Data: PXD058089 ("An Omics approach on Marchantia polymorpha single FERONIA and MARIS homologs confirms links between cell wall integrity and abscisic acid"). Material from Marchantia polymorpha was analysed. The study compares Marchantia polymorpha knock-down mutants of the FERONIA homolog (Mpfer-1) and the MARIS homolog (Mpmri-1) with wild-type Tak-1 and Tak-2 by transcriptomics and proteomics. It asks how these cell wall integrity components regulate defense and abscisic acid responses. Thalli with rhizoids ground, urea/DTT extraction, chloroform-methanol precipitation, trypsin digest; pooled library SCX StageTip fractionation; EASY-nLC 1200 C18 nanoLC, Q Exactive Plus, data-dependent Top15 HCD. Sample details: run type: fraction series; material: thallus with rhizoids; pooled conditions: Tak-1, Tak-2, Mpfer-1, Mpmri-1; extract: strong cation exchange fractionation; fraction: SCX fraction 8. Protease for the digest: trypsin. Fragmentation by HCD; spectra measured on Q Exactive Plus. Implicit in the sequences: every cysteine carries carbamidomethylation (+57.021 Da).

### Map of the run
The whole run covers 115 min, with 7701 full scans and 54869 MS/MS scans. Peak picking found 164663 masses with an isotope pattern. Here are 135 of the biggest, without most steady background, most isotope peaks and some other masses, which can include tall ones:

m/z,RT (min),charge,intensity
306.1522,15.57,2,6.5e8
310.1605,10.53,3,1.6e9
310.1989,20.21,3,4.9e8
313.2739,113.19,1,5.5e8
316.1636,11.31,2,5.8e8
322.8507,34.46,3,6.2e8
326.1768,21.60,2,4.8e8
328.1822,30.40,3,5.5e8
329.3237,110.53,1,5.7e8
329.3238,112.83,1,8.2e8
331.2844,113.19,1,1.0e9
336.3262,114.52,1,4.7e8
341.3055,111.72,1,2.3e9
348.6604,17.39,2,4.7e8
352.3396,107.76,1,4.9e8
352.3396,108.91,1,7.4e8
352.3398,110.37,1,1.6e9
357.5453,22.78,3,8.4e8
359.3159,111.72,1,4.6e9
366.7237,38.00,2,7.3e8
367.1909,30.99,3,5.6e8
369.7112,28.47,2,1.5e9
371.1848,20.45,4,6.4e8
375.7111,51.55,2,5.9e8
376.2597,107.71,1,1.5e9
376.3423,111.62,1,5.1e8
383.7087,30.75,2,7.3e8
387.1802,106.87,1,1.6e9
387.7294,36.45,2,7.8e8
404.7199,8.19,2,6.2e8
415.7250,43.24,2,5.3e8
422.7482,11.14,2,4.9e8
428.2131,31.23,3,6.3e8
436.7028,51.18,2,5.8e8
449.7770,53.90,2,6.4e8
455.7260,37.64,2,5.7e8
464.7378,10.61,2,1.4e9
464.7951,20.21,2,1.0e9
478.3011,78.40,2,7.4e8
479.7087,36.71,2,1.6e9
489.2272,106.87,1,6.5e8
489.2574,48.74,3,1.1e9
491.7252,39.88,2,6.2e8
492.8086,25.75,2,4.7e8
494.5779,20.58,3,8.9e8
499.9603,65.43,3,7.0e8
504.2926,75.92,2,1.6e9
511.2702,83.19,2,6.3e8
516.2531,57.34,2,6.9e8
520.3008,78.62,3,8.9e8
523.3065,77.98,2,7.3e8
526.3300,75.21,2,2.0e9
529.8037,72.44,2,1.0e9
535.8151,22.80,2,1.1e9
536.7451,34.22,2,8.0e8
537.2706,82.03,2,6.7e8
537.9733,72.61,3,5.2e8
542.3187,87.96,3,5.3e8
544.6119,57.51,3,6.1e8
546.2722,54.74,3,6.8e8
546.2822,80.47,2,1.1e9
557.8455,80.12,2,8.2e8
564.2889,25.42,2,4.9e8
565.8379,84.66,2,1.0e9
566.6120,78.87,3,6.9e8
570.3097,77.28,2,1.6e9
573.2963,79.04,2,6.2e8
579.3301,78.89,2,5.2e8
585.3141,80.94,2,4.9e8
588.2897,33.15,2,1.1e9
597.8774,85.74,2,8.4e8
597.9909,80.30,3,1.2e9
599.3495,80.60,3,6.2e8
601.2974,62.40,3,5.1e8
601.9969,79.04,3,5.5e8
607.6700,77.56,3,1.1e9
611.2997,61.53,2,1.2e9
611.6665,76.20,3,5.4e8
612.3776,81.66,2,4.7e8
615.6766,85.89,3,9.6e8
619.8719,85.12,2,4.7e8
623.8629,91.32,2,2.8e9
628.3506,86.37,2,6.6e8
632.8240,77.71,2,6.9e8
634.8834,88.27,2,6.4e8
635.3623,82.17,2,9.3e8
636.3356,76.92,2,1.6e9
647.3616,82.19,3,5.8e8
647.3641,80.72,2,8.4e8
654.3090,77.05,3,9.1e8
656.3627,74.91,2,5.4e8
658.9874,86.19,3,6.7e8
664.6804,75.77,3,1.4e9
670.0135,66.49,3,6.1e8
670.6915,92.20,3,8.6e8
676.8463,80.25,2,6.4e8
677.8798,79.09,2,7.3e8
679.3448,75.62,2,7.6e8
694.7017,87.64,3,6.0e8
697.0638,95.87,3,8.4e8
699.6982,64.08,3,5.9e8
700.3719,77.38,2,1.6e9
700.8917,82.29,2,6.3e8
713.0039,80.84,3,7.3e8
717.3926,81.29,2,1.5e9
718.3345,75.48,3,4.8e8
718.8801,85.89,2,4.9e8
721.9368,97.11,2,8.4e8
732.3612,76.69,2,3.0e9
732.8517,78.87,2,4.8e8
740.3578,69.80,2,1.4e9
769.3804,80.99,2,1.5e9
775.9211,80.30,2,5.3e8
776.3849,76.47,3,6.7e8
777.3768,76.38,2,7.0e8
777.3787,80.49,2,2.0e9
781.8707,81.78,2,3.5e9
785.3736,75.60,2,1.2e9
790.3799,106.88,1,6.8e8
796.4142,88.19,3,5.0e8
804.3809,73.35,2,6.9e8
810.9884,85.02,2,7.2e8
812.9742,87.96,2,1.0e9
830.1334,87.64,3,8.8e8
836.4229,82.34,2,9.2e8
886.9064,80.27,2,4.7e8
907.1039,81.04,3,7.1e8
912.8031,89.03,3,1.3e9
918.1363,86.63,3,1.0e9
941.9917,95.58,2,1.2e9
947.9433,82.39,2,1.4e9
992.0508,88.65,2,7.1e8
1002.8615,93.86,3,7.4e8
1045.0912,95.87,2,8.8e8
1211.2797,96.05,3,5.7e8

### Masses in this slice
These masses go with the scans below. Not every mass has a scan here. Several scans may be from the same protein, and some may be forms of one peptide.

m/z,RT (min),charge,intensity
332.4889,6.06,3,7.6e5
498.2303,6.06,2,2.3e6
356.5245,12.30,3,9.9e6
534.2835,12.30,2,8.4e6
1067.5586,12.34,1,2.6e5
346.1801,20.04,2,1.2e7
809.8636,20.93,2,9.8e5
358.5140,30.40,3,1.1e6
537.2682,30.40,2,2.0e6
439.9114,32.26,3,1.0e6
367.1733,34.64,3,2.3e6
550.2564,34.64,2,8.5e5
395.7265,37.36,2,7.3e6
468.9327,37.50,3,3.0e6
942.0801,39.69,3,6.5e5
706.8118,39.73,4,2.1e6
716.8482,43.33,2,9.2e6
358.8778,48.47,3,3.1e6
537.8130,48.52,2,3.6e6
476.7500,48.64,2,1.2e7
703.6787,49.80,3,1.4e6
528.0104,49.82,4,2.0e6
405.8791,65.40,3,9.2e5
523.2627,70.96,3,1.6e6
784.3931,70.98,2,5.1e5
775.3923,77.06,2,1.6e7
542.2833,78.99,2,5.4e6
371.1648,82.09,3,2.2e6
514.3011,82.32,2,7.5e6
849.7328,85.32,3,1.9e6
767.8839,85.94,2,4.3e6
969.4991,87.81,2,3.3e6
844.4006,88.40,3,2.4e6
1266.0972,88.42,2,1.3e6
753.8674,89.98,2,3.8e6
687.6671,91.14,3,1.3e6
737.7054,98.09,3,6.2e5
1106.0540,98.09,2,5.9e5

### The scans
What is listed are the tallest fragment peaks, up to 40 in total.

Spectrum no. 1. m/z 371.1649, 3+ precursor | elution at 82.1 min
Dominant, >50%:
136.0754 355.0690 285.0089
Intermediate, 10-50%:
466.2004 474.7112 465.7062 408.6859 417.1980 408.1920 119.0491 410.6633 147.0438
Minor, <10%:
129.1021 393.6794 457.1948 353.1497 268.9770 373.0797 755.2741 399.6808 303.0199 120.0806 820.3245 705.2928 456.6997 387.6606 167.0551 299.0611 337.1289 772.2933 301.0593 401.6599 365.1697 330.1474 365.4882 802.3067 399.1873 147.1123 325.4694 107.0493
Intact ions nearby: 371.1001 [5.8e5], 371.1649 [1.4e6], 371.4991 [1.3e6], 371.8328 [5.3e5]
Assigned peaks: nothing assigned
Ranked matches: unknown

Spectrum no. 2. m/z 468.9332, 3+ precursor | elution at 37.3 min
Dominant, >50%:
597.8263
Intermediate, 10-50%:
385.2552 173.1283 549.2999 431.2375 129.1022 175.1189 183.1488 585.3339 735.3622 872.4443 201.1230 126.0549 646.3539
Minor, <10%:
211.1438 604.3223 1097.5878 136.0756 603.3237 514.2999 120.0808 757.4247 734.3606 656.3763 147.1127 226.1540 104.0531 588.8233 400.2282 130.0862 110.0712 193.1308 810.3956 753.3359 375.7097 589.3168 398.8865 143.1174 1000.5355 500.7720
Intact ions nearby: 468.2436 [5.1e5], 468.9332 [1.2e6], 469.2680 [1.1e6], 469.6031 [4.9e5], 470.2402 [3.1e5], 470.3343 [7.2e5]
Assigned peaks: y1 +R at 175.1189, y3 +PL at 385.2552, y3++ at 193.1308, y4 +E at 514.2999, y5 +A at 585.3339, y6 +A at 656.3763, y7 +T at 757.4247, y8 +D at 872.4443, y9 +K at 1000.5355, y9++ at 500.7720, y10 +P at 1097.5878, y10++ at 549.2999, y11++ +P at 597.8263, y11+++ at 398.8865, y12++ +P at 646.3539, y12+++ at 431.2375, b2 +IP at 211.1438, y11-H2O++ at 588.8233, y11-NH3++ at 589.3168, a2 at 183.1488, int PK at 226.1540
Ranked matches:
#1 IPPPKDTAAEPLR (very high)
Source protein: Translation factor GUF1 homolog, chloroplastic (Mp_7g18810, A0AAF6C177)

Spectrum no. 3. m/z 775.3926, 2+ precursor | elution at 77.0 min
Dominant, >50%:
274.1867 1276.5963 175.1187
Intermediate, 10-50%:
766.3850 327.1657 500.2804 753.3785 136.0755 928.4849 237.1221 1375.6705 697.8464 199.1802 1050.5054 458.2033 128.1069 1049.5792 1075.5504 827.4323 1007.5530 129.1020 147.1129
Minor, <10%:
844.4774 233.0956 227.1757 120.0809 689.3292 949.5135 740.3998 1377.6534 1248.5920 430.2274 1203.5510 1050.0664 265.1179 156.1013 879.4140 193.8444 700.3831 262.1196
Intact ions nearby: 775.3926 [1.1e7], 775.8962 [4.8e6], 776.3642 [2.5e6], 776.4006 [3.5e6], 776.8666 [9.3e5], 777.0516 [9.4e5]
Assigned peaks: nothing assigned
Ranked matches: unassigned

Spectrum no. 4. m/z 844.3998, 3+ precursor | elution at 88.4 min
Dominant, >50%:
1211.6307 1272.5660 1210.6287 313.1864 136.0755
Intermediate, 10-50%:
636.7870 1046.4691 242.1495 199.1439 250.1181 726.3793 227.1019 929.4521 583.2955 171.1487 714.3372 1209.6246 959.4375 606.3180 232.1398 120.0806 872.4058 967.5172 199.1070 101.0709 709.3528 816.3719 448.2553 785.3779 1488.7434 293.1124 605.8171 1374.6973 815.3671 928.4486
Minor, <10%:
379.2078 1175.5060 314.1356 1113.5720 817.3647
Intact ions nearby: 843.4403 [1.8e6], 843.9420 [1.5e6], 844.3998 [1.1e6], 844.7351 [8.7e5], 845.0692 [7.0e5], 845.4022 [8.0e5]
Assigned peaks: y3 +GFR at 379.2078, y5 +GF at 583.2955, y6 +M at 714.3372, y7 +A at 785.3779, y8 +S at 872.4058, y9 +S at 959.4375, y10 +S at 1046.4691, y11 +E at 1175.5060, y12 +P at 1272.5660, y12++ at 636.7870, b2 +LQ at 242.1495, b7 at 726.3793, b9 +LQ at 967.5172, b7-NH3 at 709.3528, int EP-CO at 199.1070, int EP at 227.1019, int YE at 293.1124, int ALQ at 313.1864, int PES at 314.1356, Imm-Q at 101.0709, Imm-F at 120.0806, Imm-Y at 136.0755
Ranked matches:
#1 LQLNDAALQYEPESSSAMGFGFR (very high)
Source protein: Translation factor GUF1 homolog, chloroplastic (Mp_7g18810, A0AAF6C177)

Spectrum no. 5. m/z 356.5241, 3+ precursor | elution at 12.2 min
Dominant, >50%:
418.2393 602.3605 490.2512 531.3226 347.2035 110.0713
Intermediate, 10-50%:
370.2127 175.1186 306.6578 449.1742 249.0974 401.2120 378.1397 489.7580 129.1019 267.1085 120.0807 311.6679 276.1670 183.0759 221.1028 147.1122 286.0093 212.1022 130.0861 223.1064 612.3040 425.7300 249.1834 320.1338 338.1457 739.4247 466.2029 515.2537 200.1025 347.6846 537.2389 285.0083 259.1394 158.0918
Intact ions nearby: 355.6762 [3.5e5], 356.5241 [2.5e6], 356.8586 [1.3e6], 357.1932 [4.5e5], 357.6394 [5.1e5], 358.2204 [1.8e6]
Assigned peaks: y1 +R at 175.1186, y2 +T at 276.1670, y3 +A at 347.2035, y4 +A at 418.2393, y5 +L at 531.3226, y6 +A at 602.3605, y7 +H at 739.4247, y7++ at 370.2127, b2 +AQ at 200.1025, b4 +EH at 466.2029, b5 +A at 537.2389, y1-NH3 at 158.0918, y2-NH3 at 259.1394, y4-NH3 at 401.2120, y8-H2O++ at 425.7300, y9-H2O++ at 489.7580, y9-NH3++ at 490.2512, b2-NH3 at 183.0759, b4-NH3 at 449.1742, int EH-H2O at 249.0974, int EH at 267.1085, int EHA-H2O at 320.1338, int EHA at 338.1457, Imm-H at 110.0713
Ranked matches:
#1 AQEHALAATR (very high)
Source protein: Myb-like domain-containing protein (AXG93_1163s1120, A0A176VWE5)

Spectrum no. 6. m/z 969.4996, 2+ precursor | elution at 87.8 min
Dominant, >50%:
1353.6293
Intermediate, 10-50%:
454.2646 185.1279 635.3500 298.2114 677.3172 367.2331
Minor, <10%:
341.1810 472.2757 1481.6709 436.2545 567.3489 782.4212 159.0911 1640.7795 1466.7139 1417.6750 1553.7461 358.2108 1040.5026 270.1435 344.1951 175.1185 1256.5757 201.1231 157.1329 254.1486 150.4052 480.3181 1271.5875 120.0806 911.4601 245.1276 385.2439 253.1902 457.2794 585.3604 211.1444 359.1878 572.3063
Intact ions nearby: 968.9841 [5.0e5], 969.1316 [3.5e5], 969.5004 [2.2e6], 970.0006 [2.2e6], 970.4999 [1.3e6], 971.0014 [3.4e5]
Assigned peaks: y1 +R at 175.1185, y5 at 635.3500, y6 +F at 782.4212, y7 +E at 911.4601, y8 +E at 1040.5026, y10 +SE at 1256.5757, y11 +P at 1353.6293, y11++ at 677.3172, y12 +L at 1466.7139, y13 +S at 1553.7461, y14 +S at 1640.7795, b2 +AL at 185.1279, b3 +L at 298.2114, b4 +S at 385.2439, b5 +S at 472.2757, b6 +L at 585.3604, y3-NH3 at 358.2108, b4-H2O at 367.2331, b5-H2O at 454.2646, b6-H2O at 567.3489, a2 at 157.1329, int LS at 201.1231, int LP at 211.1444, int FP at 245.1276, Imm-F at 120.0806
Ranked matches:
#1 ALLSSLPSEEEFPYSIR (very high)
Source protein: polyribonucleotide nucleotidyltransferase (AXG93_2035s1730, A0A176VPF2)

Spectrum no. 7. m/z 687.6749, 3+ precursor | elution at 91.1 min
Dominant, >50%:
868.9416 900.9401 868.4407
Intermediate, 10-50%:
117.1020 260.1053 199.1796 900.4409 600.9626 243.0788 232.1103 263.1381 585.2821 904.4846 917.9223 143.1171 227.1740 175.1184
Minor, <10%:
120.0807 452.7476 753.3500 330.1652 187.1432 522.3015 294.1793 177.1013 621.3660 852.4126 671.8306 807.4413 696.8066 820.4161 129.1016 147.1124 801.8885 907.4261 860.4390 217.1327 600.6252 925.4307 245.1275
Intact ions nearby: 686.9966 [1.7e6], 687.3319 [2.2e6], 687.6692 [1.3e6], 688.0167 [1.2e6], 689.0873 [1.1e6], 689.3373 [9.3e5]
Assigned peaks: y1 +K at 147.1124, y2 +F at 294.1793, y12++ at 696.8066, y13++ +L at 753.3500, y16++ +TDI at 917.9223, b2 +LL at 227.1740, y1-H2O at 129.1016, a2 at 199.1796, Imm-F at 120.0807
Ranked matches:
#1 LLTDILGLEDHLGDM[+15.9949]DFK (high)
Source protein: polyribonucleotide nucleotidyltransferase (AXG93_2035s1730, A0A176VPF2)

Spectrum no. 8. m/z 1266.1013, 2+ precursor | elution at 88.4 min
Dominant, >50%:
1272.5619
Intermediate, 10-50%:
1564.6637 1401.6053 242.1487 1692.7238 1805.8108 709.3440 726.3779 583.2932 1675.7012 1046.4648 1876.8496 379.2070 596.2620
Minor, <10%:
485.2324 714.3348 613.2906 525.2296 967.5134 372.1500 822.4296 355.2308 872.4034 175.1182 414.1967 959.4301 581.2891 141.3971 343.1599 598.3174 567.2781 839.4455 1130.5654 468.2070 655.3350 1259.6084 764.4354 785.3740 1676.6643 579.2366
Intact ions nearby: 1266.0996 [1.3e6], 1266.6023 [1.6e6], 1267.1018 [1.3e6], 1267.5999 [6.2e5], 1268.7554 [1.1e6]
Same neutral mass as scan 4, at another charge and at about the same time. Recurring here: scan 4's y3, y5, y6, y7, y8, y9, y10 and y12.
Assigned peaks: y1 +R at 175.1182, y3 +GF at 379.2070, y5 +GF at 583.2932, y6 +M at 714.3348, y7 +A at 785.3740, y8 +S at 872.4034, y9 +S at 959.4301, y10 +S at 1046.4648, y12 +PE at 1272.5619, y13 +E at 1401.6053, y14 +Y at 1564.6637, y15 +Q at 1692.7238, y16 +L at 1805.8108, y17 +A at 1876.8496, b2 +LQ at 242.1487, b3 +L at 355.2308, b6 +NDA at 655.3350, b7 +A at 726.3779, b8 +L at 839.4455, b9 +Q at 967.5134, b10 +Y at 1130.5654, b11 +E at 1259.6084, y15-NH3 at 1675.7012, b5-NH3 at 567.2781, b7-NH3 at 709.3440, b8-NH3 at 822.4296, int LND at 343.1599, int NDAA at 372.1500, int LNDA at 414.1967
Ranked matches:
#1 LQLNDAALQYEPESSSAMGFGFR (very high)
Source protein: Translation factor GUF1 homolog, chloroplastic (Mp_7g18810, A0AAF6C177)

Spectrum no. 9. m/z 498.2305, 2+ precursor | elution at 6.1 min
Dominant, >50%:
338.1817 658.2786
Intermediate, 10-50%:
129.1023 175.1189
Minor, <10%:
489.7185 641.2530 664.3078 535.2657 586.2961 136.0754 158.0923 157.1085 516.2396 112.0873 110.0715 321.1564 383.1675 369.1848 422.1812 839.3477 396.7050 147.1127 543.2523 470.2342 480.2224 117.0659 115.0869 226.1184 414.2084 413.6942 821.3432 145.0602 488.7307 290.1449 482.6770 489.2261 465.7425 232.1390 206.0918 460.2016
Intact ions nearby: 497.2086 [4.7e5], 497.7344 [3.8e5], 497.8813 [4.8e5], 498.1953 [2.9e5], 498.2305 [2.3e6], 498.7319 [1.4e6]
Assigned peaks: y1 +R at 175.1189, y2 +Y at 338.1817, y6 at 839.3477, b3 +RQE at 414.2084, b4 +E at 543.2523, b5 +D at 658.2786, b6 +Y at 821.3432, y1-H2O at 157.1085, y1-NH3 at 158.0923, y2-NH3 at 321.1564, b5-NH3 at 641.2530, prec-H2O++ at 489.2261, prec-NH3++ at 489.7185, Imm-R-NH3 at 112.0873, Imm-Y at 136.0754
Ranked matches:
#1 RQEEDYR (very high)
Source protein: Myb-like domain-containing protein (AXG93_1163s1120, A0A176VWE5)

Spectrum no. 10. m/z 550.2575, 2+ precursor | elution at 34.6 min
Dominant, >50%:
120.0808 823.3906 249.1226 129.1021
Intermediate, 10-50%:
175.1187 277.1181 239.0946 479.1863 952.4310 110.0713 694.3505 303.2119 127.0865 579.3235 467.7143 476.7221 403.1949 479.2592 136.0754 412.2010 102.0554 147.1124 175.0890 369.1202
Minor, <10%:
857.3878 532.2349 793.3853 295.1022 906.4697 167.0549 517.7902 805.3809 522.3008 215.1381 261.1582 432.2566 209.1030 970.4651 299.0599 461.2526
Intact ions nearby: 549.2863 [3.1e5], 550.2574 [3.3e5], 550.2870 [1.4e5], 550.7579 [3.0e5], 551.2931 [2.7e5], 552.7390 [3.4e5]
Assigned peaks: y1 +R at 175.1187, y2 +K at 303.2119, y3 +E at 432.2566, y4 +F at 579.3235, y5 +D at 694.3505, y6 +E at 823.3906, y6++ at 412.2010, y7 +E at 952.4310, y7++ at 476.7221, b2 +FE at 277.1181, y6-H2O at 805.3809, y6-H2O++ at 403.1949, y7-H2O++ at 467.7143, a2 at 249.1226, Imm-E at 102.0554, Imm-F at 120.0808
Ranked matches:
#1 FEEDFEKR (very high)
Source protein: Myb-like domain-containing protein (AXG93_1163s1120, A0A176VWE5)

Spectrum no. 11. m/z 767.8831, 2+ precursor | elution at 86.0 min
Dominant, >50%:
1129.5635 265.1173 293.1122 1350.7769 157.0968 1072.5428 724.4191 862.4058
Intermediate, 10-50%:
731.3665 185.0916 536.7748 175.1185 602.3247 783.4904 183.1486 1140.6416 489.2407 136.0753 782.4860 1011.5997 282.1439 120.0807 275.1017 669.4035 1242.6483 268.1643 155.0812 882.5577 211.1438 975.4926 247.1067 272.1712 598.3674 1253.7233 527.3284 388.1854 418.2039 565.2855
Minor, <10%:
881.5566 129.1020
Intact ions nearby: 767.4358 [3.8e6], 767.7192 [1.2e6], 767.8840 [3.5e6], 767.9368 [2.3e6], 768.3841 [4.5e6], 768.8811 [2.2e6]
Assigned peaks: y1 +R at 175.1185, y3 +QD at 418.2039, y4 +A at 489.2407, y5 +L at 602.3247, y6 +E at 731.3665, y7 +M at 862.4058, y8 +L at 975.4926, y9 +P at 1072.5428, y9++ at 536.7748, y10 +G at 1129.5635, y10++ at 565.2855, y11 +I at 1242.6483, b2 +EY at 293.1122, b2-H2O at 275.1017, b3-H2O at 388.1854, a2 at 265.1173, int GP at 155.0812, int PL-CO at 183.1486, int PL at 211.1438, int IGP at 268.1643, Imm-Y at 136.0753
Ranked matches:
#1 EYIGPLMELAQDR (very high)
Source protein: Translation factor GUF1 homolog, chloroplastic (Mp_7g18810, A0AAF6C177)
Likely co-fragmented peptide: SPPIEEVIAAGVVPR (2+), giving b2 at 185.0916, y2 at 272.1712, b3 at 282.1439, y5 at 527.3284, y6 at 598.3674, y7 at 669.4035, y8 at 782.4860, y9 at 881.5566

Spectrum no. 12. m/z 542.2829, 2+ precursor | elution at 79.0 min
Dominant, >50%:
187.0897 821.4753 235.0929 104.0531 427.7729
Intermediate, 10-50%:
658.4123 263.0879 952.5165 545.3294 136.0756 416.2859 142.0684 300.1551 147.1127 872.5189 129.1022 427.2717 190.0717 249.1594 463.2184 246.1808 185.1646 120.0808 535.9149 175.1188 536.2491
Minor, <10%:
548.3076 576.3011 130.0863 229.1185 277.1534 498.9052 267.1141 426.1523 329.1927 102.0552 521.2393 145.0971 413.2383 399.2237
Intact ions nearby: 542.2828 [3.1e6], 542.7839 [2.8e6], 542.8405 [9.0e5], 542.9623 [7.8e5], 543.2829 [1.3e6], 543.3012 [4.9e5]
Assigned peaks: y1 +K at 147.1127, y2 +V at 246.1808, y4 +GL at 416.2859, y5 +E at 545.3294, y6 +I at 658.4123, y7 +Y at 821.4753, y8 +M at 952.5165, b2 +MM at 263.0879, b3 +Y at 426.1523, y1-H2O at 129.1022, y1-NH3 at 130.0863, a2 at 235.0929, int YI-CO at 249.1594, int YI at 277.1534, int IEG at 300.1551, int EGLV at 399.2237, int IEGL at 413.2383, int YIEG at 463.2184, Imm-E at 102.0552, Imm-M at 104.0531, Imm-Y at 136.0756
Ranked matches:
#1 MMYIEGLVK (very high)
Source protein: Myb-like domain-containing protein (AXG93_1163s1120, A0A176VWE5)

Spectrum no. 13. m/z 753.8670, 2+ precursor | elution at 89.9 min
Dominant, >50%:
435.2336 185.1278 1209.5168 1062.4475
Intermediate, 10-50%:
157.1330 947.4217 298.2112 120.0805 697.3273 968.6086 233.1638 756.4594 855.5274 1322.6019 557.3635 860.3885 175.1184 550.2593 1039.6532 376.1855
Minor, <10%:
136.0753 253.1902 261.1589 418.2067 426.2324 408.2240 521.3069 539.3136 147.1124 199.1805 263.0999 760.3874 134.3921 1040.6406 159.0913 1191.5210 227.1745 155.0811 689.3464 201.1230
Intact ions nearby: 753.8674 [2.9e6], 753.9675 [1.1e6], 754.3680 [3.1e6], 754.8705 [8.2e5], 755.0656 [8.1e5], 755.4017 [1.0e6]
Assigned peaks: y1 +R at 175.1184, y3 +PY at 435.2336, y4 +D at 550.2593, y5 +F at 697.3273, y6 +Y at 860.3885, y7 +S at 947.4217, y8 +D at 1062.4475, y9 +F at 1209.5168, y10 +I at 1322.6019, b2 +AL at 185.1278, b3 +I at 298.2112, y3-NH3 at 418.2067, a2 at 157.1330, int LI-CO at 199.1805, int LI at 227.1745, int IF-CO at 233.1638, int IF at 261.1589, int FD at 263.0999, int IFD at 376.1855, Imm-F at 120.0805, Imm-Y at 136.0753
Ranked matches:
#1 ALIFDSYFDPYR (very high)
Source protein: Translation factor GUF1 homolog, chloroplastic (Mp_7g18810, A0AAF6C177)
Likely co-fragmented peptide: LSGPLALVAQPSLLK (2+), giving y1 at 147.1124, b2 at 201.1230, b6 at 539.3136, y5 at 557.3635, y7 at 756.4594, y8 at 855.5274, y9 at 968.6086, y10 at 1039.6532

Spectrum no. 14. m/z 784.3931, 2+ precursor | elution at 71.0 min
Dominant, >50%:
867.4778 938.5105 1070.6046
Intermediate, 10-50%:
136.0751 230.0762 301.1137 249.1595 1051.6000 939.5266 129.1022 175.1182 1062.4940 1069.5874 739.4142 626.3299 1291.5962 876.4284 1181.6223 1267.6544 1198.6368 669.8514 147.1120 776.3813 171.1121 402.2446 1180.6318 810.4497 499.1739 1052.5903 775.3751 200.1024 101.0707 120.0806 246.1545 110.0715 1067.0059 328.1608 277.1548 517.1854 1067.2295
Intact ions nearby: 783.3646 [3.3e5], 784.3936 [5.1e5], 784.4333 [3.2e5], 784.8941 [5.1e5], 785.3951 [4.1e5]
Assigned peaks: y1 +R at 175.1182, y2 +A at 246.1545, y4 +GV at 402.2446, y6 +SH at 626.3299, y7 +L at 739.4142, y8 +A at 810.4497, y9 +G at 867.4778, y10 +A at 938.5105, y11 +L at 1051.6000, y12 +E at 1180.6318, y13 +S at 1267.6544, y14++ +A at 669.8514, b2 +ND at 230.0762, b3 +A at 301.1137, b5 +SE at 517.1854, b5-H2O at 499.1739, prec-H2O++ at 775.3751, int VA at 171.1121, int AGA at 200.1024, Imm-H at 110.0715
Ranked matches:
#1 NDASELAGALSHGVAR (very high)
Source protein: RNA helicase (AXG93_2121s1020, A0A176WBH0)

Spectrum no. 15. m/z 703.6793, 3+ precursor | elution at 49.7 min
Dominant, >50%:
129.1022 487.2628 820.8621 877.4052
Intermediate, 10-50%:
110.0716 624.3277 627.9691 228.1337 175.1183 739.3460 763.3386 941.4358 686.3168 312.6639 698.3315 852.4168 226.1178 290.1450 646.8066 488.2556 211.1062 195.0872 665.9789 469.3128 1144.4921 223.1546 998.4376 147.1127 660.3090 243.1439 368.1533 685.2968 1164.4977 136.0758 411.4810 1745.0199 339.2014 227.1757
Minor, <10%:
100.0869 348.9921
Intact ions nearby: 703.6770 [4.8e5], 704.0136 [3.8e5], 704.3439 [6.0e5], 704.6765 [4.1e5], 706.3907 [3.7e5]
Assigned peaks: y1 +R at 175.1183, y4 +PSQ at 487.2628, y5 +H at 624.3277, y5++ at 312.6639, y6 +D at 739.3460, y7 +L at 852.4168, y13++ at 763.3386, y14++ +D at 820.8621, y15++ +L at 877.4052, y16++ +K at 941.4358, y16+++ at 627.9691, y17+++ +N at 665.9789, b2 +LN at 228.1337, b4 +KL at 469.3128, b10 at 1144.4921, b2-NH3 at 211.1062, b3-NH3 at 339.2014, b9-NH3 at 998.4376, int LL at 227.1757, int NK at 243.1439, Imm-H at 110.0716
Ranked matches:
#1 LNKLDDNSDELLDHPSQR (very high)
Source protein: Myb-like domain-containing protein (AXG93_1163s1120, A0A176VWE5)

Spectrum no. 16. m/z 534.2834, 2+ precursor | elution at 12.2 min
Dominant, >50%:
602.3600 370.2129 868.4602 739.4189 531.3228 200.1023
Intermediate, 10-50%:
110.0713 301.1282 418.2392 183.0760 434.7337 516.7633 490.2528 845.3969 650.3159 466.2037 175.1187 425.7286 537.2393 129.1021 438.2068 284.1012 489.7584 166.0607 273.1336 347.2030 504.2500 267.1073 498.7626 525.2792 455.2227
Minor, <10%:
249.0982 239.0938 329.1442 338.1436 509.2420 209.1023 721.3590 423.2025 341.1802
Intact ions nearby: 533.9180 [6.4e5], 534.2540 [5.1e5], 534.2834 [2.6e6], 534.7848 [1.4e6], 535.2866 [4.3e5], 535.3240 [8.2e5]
Same neutral mass as scan 5, at another charge and at about the same time. Recurring here: that scan's b5, y1, y3, y4, y5, y6, y7 and y7++.
Assigned peaks: y1 +R at 175.1187, y3 +AT at 347.2030, y4 +A at 418.2392, y5 +L at 531.3228, y6 +A at 602.3600, y7 +H at 739.4189, y7++ at 370.2129, y8 +E at 868.4602, y8++ at 434.7337, y9++ +Q at 498.7626, b2 +AQ at 200.1023, b3 +E at 329.1442, b4 +H at 466.2037, b5 +A at 537.2393, b7 +LA at 721.3590, y8-H2O++ at 425.7286, y9-H2O++ at 489.7584, y9-NH3++ at 490.2528, b2-NH3 at 183.0760, a4 at 438.2068, a5 at 509.2420, prec-H2O++ at 525.2792, int HA at 209.1023, int EH-H2O at 249.0982, int EH at 267.1073, int EHA at 338.1436, Imm-H at 110.0713
Ranked matches:
#1 AQEHALAATR (very high)
Source protein: Myb-like domain-containing protein (AXG93_1163s1120, A0A176VWE5)

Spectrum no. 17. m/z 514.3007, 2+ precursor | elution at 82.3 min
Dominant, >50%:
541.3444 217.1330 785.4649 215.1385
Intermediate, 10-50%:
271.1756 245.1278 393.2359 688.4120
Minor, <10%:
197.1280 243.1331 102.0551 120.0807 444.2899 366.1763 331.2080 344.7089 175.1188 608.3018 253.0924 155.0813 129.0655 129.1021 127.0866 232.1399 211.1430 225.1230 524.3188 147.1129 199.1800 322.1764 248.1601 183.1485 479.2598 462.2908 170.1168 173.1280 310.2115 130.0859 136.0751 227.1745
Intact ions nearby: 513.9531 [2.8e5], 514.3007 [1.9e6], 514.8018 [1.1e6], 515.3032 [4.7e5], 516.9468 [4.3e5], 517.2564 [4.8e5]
Assigned peaks: y1 +R at 175.1188, y2 +G at 232.1399, y3 +V at 331.2080, y4 +L at 444.2899, y5 +P at 541.3444, y5++ at 271.1756, y6 +F at 688.4120, y6++ at 344.7089, y7 +P at 785.4649, y7++ at 393.2359, b2 +EI at 243.1331, y5-NH3 at 524.3188, b2-H2O at 225.1230, b3-H2O at 322.1764, a1 at 102.0551, a2 at 215.1385, int IP-CO at 183.1485, int IP at 211.1430, int PF-CO at 217.1330, int PF at 245.1278, int PLV at 310.2115, Imm-F at 120.0807
Ranked matches:
#1 EIPFPLVGR (very high)
Source protein: Rab-GAP TBC domain-containing protein (Mp_7g15660, A0AAF6C018)

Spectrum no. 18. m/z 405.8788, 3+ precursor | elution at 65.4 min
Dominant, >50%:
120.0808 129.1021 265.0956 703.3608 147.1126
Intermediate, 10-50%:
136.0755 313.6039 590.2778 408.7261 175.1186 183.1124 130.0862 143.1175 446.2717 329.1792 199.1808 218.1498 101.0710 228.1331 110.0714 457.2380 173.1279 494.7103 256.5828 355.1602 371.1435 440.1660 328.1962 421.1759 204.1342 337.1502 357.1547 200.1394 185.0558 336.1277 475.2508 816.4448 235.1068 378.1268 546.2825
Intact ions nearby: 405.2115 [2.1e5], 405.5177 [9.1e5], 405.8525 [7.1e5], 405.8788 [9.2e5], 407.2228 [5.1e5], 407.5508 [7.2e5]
Assigned peaks: nothing assigned
Ranked matches: no peptide assigned

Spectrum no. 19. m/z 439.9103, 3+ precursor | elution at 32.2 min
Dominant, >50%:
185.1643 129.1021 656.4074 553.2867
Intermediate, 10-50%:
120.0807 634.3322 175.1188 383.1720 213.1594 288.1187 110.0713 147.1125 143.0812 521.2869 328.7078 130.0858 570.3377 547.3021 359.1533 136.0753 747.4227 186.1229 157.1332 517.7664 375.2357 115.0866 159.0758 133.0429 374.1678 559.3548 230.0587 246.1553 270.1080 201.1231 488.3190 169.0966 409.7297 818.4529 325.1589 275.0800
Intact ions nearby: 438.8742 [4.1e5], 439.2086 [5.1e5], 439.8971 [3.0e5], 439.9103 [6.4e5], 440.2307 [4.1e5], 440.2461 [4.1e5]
Assigned peaks: y1 +K at 147.1125, y4 +PM[+15.9949]R at 547.3021, y5 +S at 634.3322, y6 +I at 747.4227, y7 +A at 818.4529, y7++ at 409.7297, y9++ +SE at 517.7664, y10++ +A at 553.2867, b2 +VI at 213.1594, y1-H2O at 129.1021, y1-NH3 at 130.0858, y5-CH4SO at 570.3377, y10-CH4SO++ at 521.2869, a2 at 185.1643, int ASE-H2O at 270.1080, int ASE at 288.1187, int ASEA at 359.1533
Ranked matches:
#1 VIASEAISPM[+15.9949]RK (very high)
Source protein: Translation factor GUF1 homolog, chloroplastic (Mp_7g18810, A0AAF6C177)

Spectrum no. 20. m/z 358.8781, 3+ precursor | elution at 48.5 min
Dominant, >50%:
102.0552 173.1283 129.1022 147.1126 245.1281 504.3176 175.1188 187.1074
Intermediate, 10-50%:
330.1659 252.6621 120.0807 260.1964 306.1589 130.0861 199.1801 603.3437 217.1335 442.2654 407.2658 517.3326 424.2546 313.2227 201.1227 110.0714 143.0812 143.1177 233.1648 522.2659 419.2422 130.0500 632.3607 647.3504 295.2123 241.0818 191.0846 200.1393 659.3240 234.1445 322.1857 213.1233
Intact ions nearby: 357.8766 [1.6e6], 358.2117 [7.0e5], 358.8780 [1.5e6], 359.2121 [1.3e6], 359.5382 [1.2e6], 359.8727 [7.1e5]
Assigned peaks: y1 +K at 147.1126, y2 +I at 260.1964, y3 +F at 407.2658, y4 +P at 504.3176, y4++ at 252.6621, b2 +KA at 200.1393, b3 +L at 313.2227, b4 +E at 442.2654, y1-H2O at 129.1022, y1-NH3 at 130.0861, b3-H2O at 295.2123, b4-H2O at 424.2546, b4-NH3++ at 213.1233, Imm-E at 102.0552, Imm-F at 120.0807
Ranked matches:
#1 KALEEPFIK (very high)
Source protein: Translation factor GUF1 homolog, chloroplastic (Mp_7g18810, A0AAF6C177)

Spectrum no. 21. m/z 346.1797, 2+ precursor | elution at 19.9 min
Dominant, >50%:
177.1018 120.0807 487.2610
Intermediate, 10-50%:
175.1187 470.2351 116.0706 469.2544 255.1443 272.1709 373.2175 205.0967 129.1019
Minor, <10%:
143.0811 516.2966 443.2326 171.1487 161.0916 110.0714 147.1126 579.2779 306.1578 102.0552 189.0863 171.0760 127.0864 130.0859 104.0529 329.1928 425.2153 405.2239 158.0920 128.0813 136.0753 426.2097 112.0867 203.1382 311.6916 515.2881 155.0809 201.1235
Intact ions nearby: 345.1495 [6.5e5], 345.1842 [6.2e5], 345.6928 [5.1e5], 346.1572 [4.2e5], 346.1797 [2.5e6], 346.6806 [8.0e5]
Assigned peaks: nothing assigned
Ranked matches: unidentified

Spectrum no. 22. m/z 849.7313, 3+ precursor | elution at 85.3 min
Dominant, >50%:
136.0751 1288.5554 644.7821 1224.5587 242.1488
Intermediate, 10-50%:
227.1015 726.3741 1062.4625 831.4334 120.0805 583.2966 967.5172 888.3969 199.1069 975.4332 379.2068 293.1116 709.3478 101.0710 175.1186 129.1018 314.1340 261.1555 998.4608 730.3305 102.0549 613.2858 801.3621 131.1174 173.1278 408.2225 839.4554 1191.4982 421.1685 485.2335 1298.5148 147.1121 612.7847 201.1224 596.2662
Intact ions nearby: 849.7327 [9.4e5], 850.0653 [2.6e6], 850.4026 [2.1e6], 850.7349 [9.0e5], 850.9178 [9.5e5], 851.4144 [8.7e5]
Against scan 8, this peptide measures about 15.98 Da heavier. Shared peaks include scan 8's b2, b7, b8, b9, y1, y3 and y5. Moved by the same mass: scan 8's y6 to 730.3305, y7 to 801.3621, y8 to 888.3969, y9 to 975.4332, y10 to 1062.4625.
Assigned peaks: y1 +R at 175.1186, y3 +GF at 379.2068, y5 +GF at 583.2966, y6 +M[+15.9949] at 730.3305, y7 +A at 801.3621, y8 +S at 888.3969, y9 +S at 975.4332, y10 +S at 1062.4625, y11 +E at 1191.4982, y12 +P at 1288.5554, y12++ at 644.7821, b2 +LQ at 242.1488, b7 at 726.3741, b8 +L at 839.4554, b9 +Q at 967.5172, y10-CH4SO at 998.4608, y12-CH4SO at 1224.5587, y12-CH4SO++ at 612.7847, b7-NH3 at 709.3478, int EP-CO at 199.1069, int EP at 227.1015, int YE at 293.1116, int PES at 314.1340, int QYE at 421.1685, Imm-Q at 101.0710, Imm-E at 102.0549, Imm-F at 120.0805, Imm-Y at 136.0751, y12-CH4SO++ iso1 at 613.2858
Ranked matches:
#1 LQLNDAALQYEPESSSAM[+15.9949]GFGFR (very high)
Source protein: Translation factor GUF1 homolog, chloroplastic (Mp_7g18810, A0AAF6C177)

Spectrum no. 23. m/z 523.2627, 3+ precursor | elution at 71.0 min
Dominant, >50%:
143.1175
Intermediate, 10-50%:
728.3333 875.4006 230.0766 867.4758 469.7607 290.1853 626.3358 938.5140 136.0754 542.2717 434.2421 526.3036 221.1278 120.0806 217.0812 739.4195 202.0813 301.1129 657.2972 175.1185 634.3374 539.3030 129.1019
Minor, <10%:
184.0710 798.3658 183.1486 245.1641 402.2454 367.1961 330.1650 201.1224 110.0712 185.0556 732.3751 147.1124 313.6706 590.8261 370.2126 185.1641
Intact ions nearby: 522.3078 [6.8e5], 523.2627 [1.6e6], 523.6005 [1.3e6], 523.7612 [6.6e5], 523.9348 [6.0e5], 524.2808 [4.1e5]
The same neutral mass as scan 14, in a different charge state and at about the same time. Recurring here: scan 14's b2, b3, y1, y4, y6, y7, y9 and y10.
Assigned peaks: y1 +R at 175.1185, y4 +GVA at 402.2454, y5 +H at 539.3030, y6 +S at 626.3358, y6++ at 313.6706, y7 +L at 739.4195, y7++ at 370.2126, y9 +GA at 867.4758, y9++ at 434.2421, y10 +A at 938.5140, y10++ at 469.7607, y11++ +L at 526.3036, y12++ +E at 590.8261, y13++ +S at 634.3374, b2 +ND at 230.0766, b3 +A at 301.1129, a2 at 202.0813, int LS at 201.1224, int SE at 217.0812, int SEL at 330.1650, Imm-H at 110.0712
Ranked matches:
#1 NDASELAGALSHGVAR (high)
Source protein: RNA helicase (AXG93_2121s1020, A0A176WBH0)

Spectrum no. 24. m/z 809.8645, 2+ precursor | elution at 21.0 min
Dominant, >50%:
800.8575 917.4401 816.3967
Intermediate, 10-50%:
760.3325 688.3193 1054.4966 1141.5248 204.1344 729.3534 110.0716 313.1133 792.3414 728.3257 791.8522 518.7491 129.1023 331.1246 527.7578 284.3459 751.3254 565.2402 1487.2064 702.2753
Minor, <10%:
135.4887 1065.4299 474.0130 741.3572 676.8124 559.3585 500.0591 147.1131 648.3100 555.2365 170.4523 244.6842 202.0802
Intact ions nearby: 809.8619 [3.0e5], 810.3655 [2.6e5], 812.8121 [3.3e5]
Assigned peaks: nothing assigned
Ranked matches: no reliable match

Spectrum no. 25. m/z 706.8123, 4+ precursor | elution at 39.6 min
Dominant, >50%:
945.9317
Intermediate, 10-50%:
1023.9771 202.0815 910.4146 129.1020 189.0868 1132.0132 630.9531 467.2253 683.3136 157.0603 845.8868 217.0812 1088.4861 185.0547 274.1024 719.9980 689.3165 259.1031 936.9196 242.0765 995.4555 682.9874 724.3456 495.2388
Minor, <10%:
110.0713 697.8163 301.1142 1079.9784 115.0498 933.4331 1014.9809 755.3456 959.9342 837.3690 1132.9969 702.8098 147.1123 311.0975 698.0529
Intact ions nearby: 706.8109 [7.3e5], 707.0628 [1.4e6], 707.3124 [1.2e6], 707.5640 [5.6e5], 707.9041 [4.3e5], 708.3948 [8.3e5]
Assigned peaks: y1 +K at 147.1123, y5 at 495.2388, y7 +GH at 689.3165, y9 +PF at 933.4331, y9++ at 467.2253, y14++ at 724.3456, y16++ +NE at 845.8868, y17++ +E at 910.4146, y18++ +A at 945.9317, y18+++ at 630.9531, y19++ +V at 995.4555, y20++ +G at 1023.9771, y20+++ at 682.9874, y21++ +E at 1088.4861, y22++ +S at 1132.0132, b2 +SN at 202.0815, b3 +G at 259.1031, y1-H2O at 129.1020, y16-NH3++ at 837.3690, y18-H2O++ at 936.9196, y20-H2O++ at 1014.9809, y21-NH3++ at 1079.9784, b2-NH3 at 185.0547, b3-NH3 at 242.0765, int TS at 189.0868, int DT at 217.0812, int SEG at 274.1024, Imm-H at 110.0713
Ranked matches:
#1 SNGSDTSEGVAENERPSSSPFGHSSSSK (very high)
Source protein: Rab-GAP TBC domain-containing protein (Mp_7g15660, A0AAF6C018)

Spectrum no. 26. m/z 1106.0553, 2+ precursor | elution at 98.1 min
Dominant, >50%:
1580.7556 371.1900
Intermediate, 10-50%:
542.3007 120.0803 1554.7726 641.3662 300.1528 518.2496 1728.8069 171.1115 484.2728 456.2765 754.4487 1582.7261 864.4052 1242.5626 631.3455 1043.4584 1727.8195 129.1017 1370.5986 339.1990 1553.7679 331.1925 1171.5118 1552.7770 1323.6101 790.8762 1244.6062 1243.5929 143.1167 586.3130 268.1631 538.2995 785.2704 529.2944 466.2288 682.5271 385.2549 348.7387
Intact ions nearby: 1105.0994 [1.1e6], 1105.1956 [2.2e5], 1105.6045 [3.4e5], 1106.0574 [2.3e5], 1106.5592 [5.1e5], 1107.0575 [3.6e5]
Assigned peaks: y4 at 466.2288, y9 at 1043.4584, y10 +Q at 1171.5118, y11 +A at 1242.5626, y12 +Q at 1370.5986, y14 +PI at 1580.7556, y14++ at 790.8762, y15 +F at 1727.8195, y15++ at 864.4052, b2 +GI at 171.1115, b3 +E at 300.1528, b4 +A at 371.1900, b5 +L at 484.2728, b6 +F at 631.3455, y1-H2O at 129.1017, b16-NH3 at 1728.8069, a2 at 143.1167, a5 at 456.2765, int PIQ at 339.1990, Imm-F at 120.0803
Ranked matches:
#1 GIEALFPIQAQTFDDVFDGK (very high)
Source protein: RNA helicase (AXG93_2121s1020, A0A176WBH0)

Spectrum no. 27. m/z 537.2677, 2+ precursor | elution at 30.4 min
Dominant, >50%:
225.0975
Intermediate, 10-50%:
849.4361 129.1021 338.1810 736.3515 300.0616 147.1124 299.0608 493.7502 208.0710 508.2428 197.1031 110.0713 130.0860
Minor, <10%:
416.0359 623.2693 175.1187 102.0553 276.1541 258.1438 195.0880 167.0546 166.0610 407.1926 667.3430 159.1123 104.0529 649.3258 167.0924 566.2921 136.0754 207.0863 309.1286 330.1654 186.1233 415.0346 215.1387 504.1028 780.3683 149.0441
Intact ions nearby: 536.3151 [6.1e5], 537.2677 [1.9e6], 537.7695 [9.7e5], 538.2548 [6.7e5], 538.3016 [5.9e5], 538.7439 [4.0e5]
Assigned peaks: y1 +K at 147.1124, y2 +E at 276.1541, y3 +M at 407.1926, y4 +T at 508.2428, y5 +D at 623.2693, y6 +I at 736.3515, y7 +I at 849.4361, y8++ +H at 493.7502, b2 +SH at 225.0975, b3 +I at 338.1810, b5 +ID at 566.2921, b6 +T at 667.3430, y1-H2O at 129.1021, y1-NH3 at 130.0860, y2-H2O at 258.1438, b2-H2O at 207.0863, b6-H2O at 649.3258, b7-H2O at 780.3683, a2 at 197.1031, int IDT at 330.1654, Imm-E at 102.0553, Imm-M at 104.0529, Imm-H at 110.0713
Ranked matches:
#1 SHIIDTMEK (very high)
Source protein: polyribonucleotide nucleotidyltransferase (AXG93_2035s1730, A0A176VPF2)

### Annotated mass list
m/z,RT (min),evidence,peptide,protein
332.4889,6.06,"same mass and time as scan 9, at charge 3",RQEEDYR,Myb-like domain-containing protein (A0A176VWE5)
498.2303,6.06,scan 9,RQEEDYR,Myb-like domain-containing protein (A0A176VWE5)
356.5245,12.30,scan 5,AQEHALAATR,Myb-like domain-containing protein (A0A176VWE5)
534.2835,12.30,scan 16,AQEHALAATR,Myb-like domain-containing protein (A0A176VWE5)
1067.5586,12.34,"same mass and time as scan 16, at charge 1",AQEHALAATR,Myb-like domain-containing protein (A0A176VWE5)
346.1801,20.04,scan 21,unlabelled,-
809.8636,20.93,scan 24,unlabelled,-
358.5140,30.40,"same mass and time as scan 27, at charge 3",SHIIDTMEK,polyribonucleotide nucleotidyltransferase (A0A176VPF2)
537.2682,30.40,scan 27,SHIIDTMEK,polyribonucleotide nucleotidyltransferase (A0A176VPF2)
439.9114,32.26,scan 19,VIASEAISPM[+15.9949]RK,"Translation factor GUF1 homolog, chloroplastic (A0AAF6C177)"
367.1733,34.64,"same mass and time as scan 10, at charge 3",FEEDFEKR,Myb-like domain-containing protein (A0A176VWE5)
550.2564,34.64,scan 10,FEEDFEKR,Myb-like domain-containing protein (A0A176VWE5)
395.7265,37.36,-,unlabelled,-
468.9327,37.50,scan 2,IPPPKDTAAEPLR,"Translation factor GUF1 homolog, chloroplastic (A0AAF6C177)"
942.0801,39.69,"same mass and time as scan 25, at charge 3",SNGSDTSEGVAENERPSSSPFGHSSSSK,Rab-GAP TBC domain-containing protein (A0AAF6C018)
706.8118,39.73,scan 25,SNGSDTSEGVAENERPSSSPFGHSSSSK,Rab-GAP TBC domain-containing protein (A0AAF6C018)
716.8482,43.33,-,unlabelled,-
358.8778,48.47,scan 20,KALEEPFIK,"Translation factor GUF1 homolog, chloroplastic (A0AAF6C177)"
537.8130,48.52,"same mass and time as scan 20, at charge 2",KALEEPFIK,"Translation factor GUF1 homolog, chloroplastic (A0AAF6C177)"
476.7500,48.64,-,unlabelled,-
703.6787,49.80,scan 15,LNKLDDNSDELLDHPSQR,Myb-like domain-containing protein (A0A176VWE5)
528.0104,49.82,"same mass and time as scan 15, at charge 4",LNKLDDNSDELLDHPSQR,Myb-like domain-containing protein (A0A176VWE5)
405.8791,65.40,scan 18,unlabelled,-
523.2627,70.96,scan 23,NDASELAGALSHGVAR,RNA helicase (A0A176WBH0)
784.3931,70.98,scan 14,NDASELAGALSHGVAR,RNA helicase (A0A176WBH0)
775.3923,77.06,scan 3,unlabelled,-
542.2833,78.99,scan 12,MMYIEGLVK,Myb-like domain-containing protein (A0A176VWE5)
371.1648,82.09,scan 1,unlabelled,-
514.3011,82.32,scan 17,EIPFPLVGR,Rab-GAP TBC domain-containing protein (A0AAF6C018)
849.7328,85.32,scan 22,LQLNDAALQYEPESSSAM[+15.9949]GFGFR,"Translation factor GUF1 homolog, chloroplastic (A0AAF6C177)"
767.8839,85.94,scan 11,EYIGPLMELAQDR,"Translation factor GUF1 homolog, chloroplastic (A0AAF6C177)"
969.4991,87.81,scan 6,ALLSSLPSEEEFPYSIR,polyribonucleotide nucleotidyltransferase (A0A176VPF2)
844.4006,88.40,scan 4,LQLNDAALQYEPESSSAMGFGFR,"Translation factor GUF1 homolog, chloroplastic (A0AAF6C177)"
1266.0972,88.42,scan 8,LQLNDAALQYEPESSSAMGFGFR,"Translation factor GUF1 homolog, chloroplastic (A0AAF6C177)"
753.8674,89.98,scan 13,ALIFDSYFDPYR,"Translation factor GUF1 homolog, chloroplastic (A0AAF6C177)"
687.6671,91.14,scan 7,LLTDILGLEDHLGDM[+15.9949]DFK,polyribonucleotide nucleotidyltransferase (A0A176VPF2)
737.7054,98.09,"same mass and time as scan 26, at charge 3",GIEALFPIQAQTFDDVFDGK,RNA helicase (A0A176WBH0)
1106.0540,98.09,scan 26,GIEALFPIQAQTFDDVFDGK,RNA helicase (A0A176WBH0)

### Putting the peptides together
- Scans 2, 4, 8, 11, 13, 19, 20 and 22: 6 peptides of Translation factor GUF1 homolog, chloroplastic (Mp_7g18810, A0AAF6C177). These scans cover residues 305-329, 442-464, 522-530, 538-550 and 662-673 of its 725 residues.
- Scans 5, 9, 10, 12, 15 and 16: 5 peptides of Myb-like domain-containing protein (AXG93_1163s1120, A0A176VWE5). These scans cover residues 340-348, 395-404, 575-592, 717-724 and 736-742 of its 781 residues.
- Scans 6, 7 and 27: 3 peptides of polyribonucleotide nucleotidyltransferase (AXG93_2035s1730, A0A176VPF2). These scans cover residues 498-514, 572-589 and 626-634 of its 948 residues.
- Scans 14, 23 and 26: 2 peptides of RNA helicase (AXG93_2121s1020, A0A176WBH0). These scans cover residues 125-144 and 371-386 of its 679 residues.
- Scans 17 and 25: 2 peptides of Rab-GAP TBC domain-containing protein (Mp_7g15660, A0AAF6C018). These scans cover residues 91-118 and 373-381 of its 461 residues.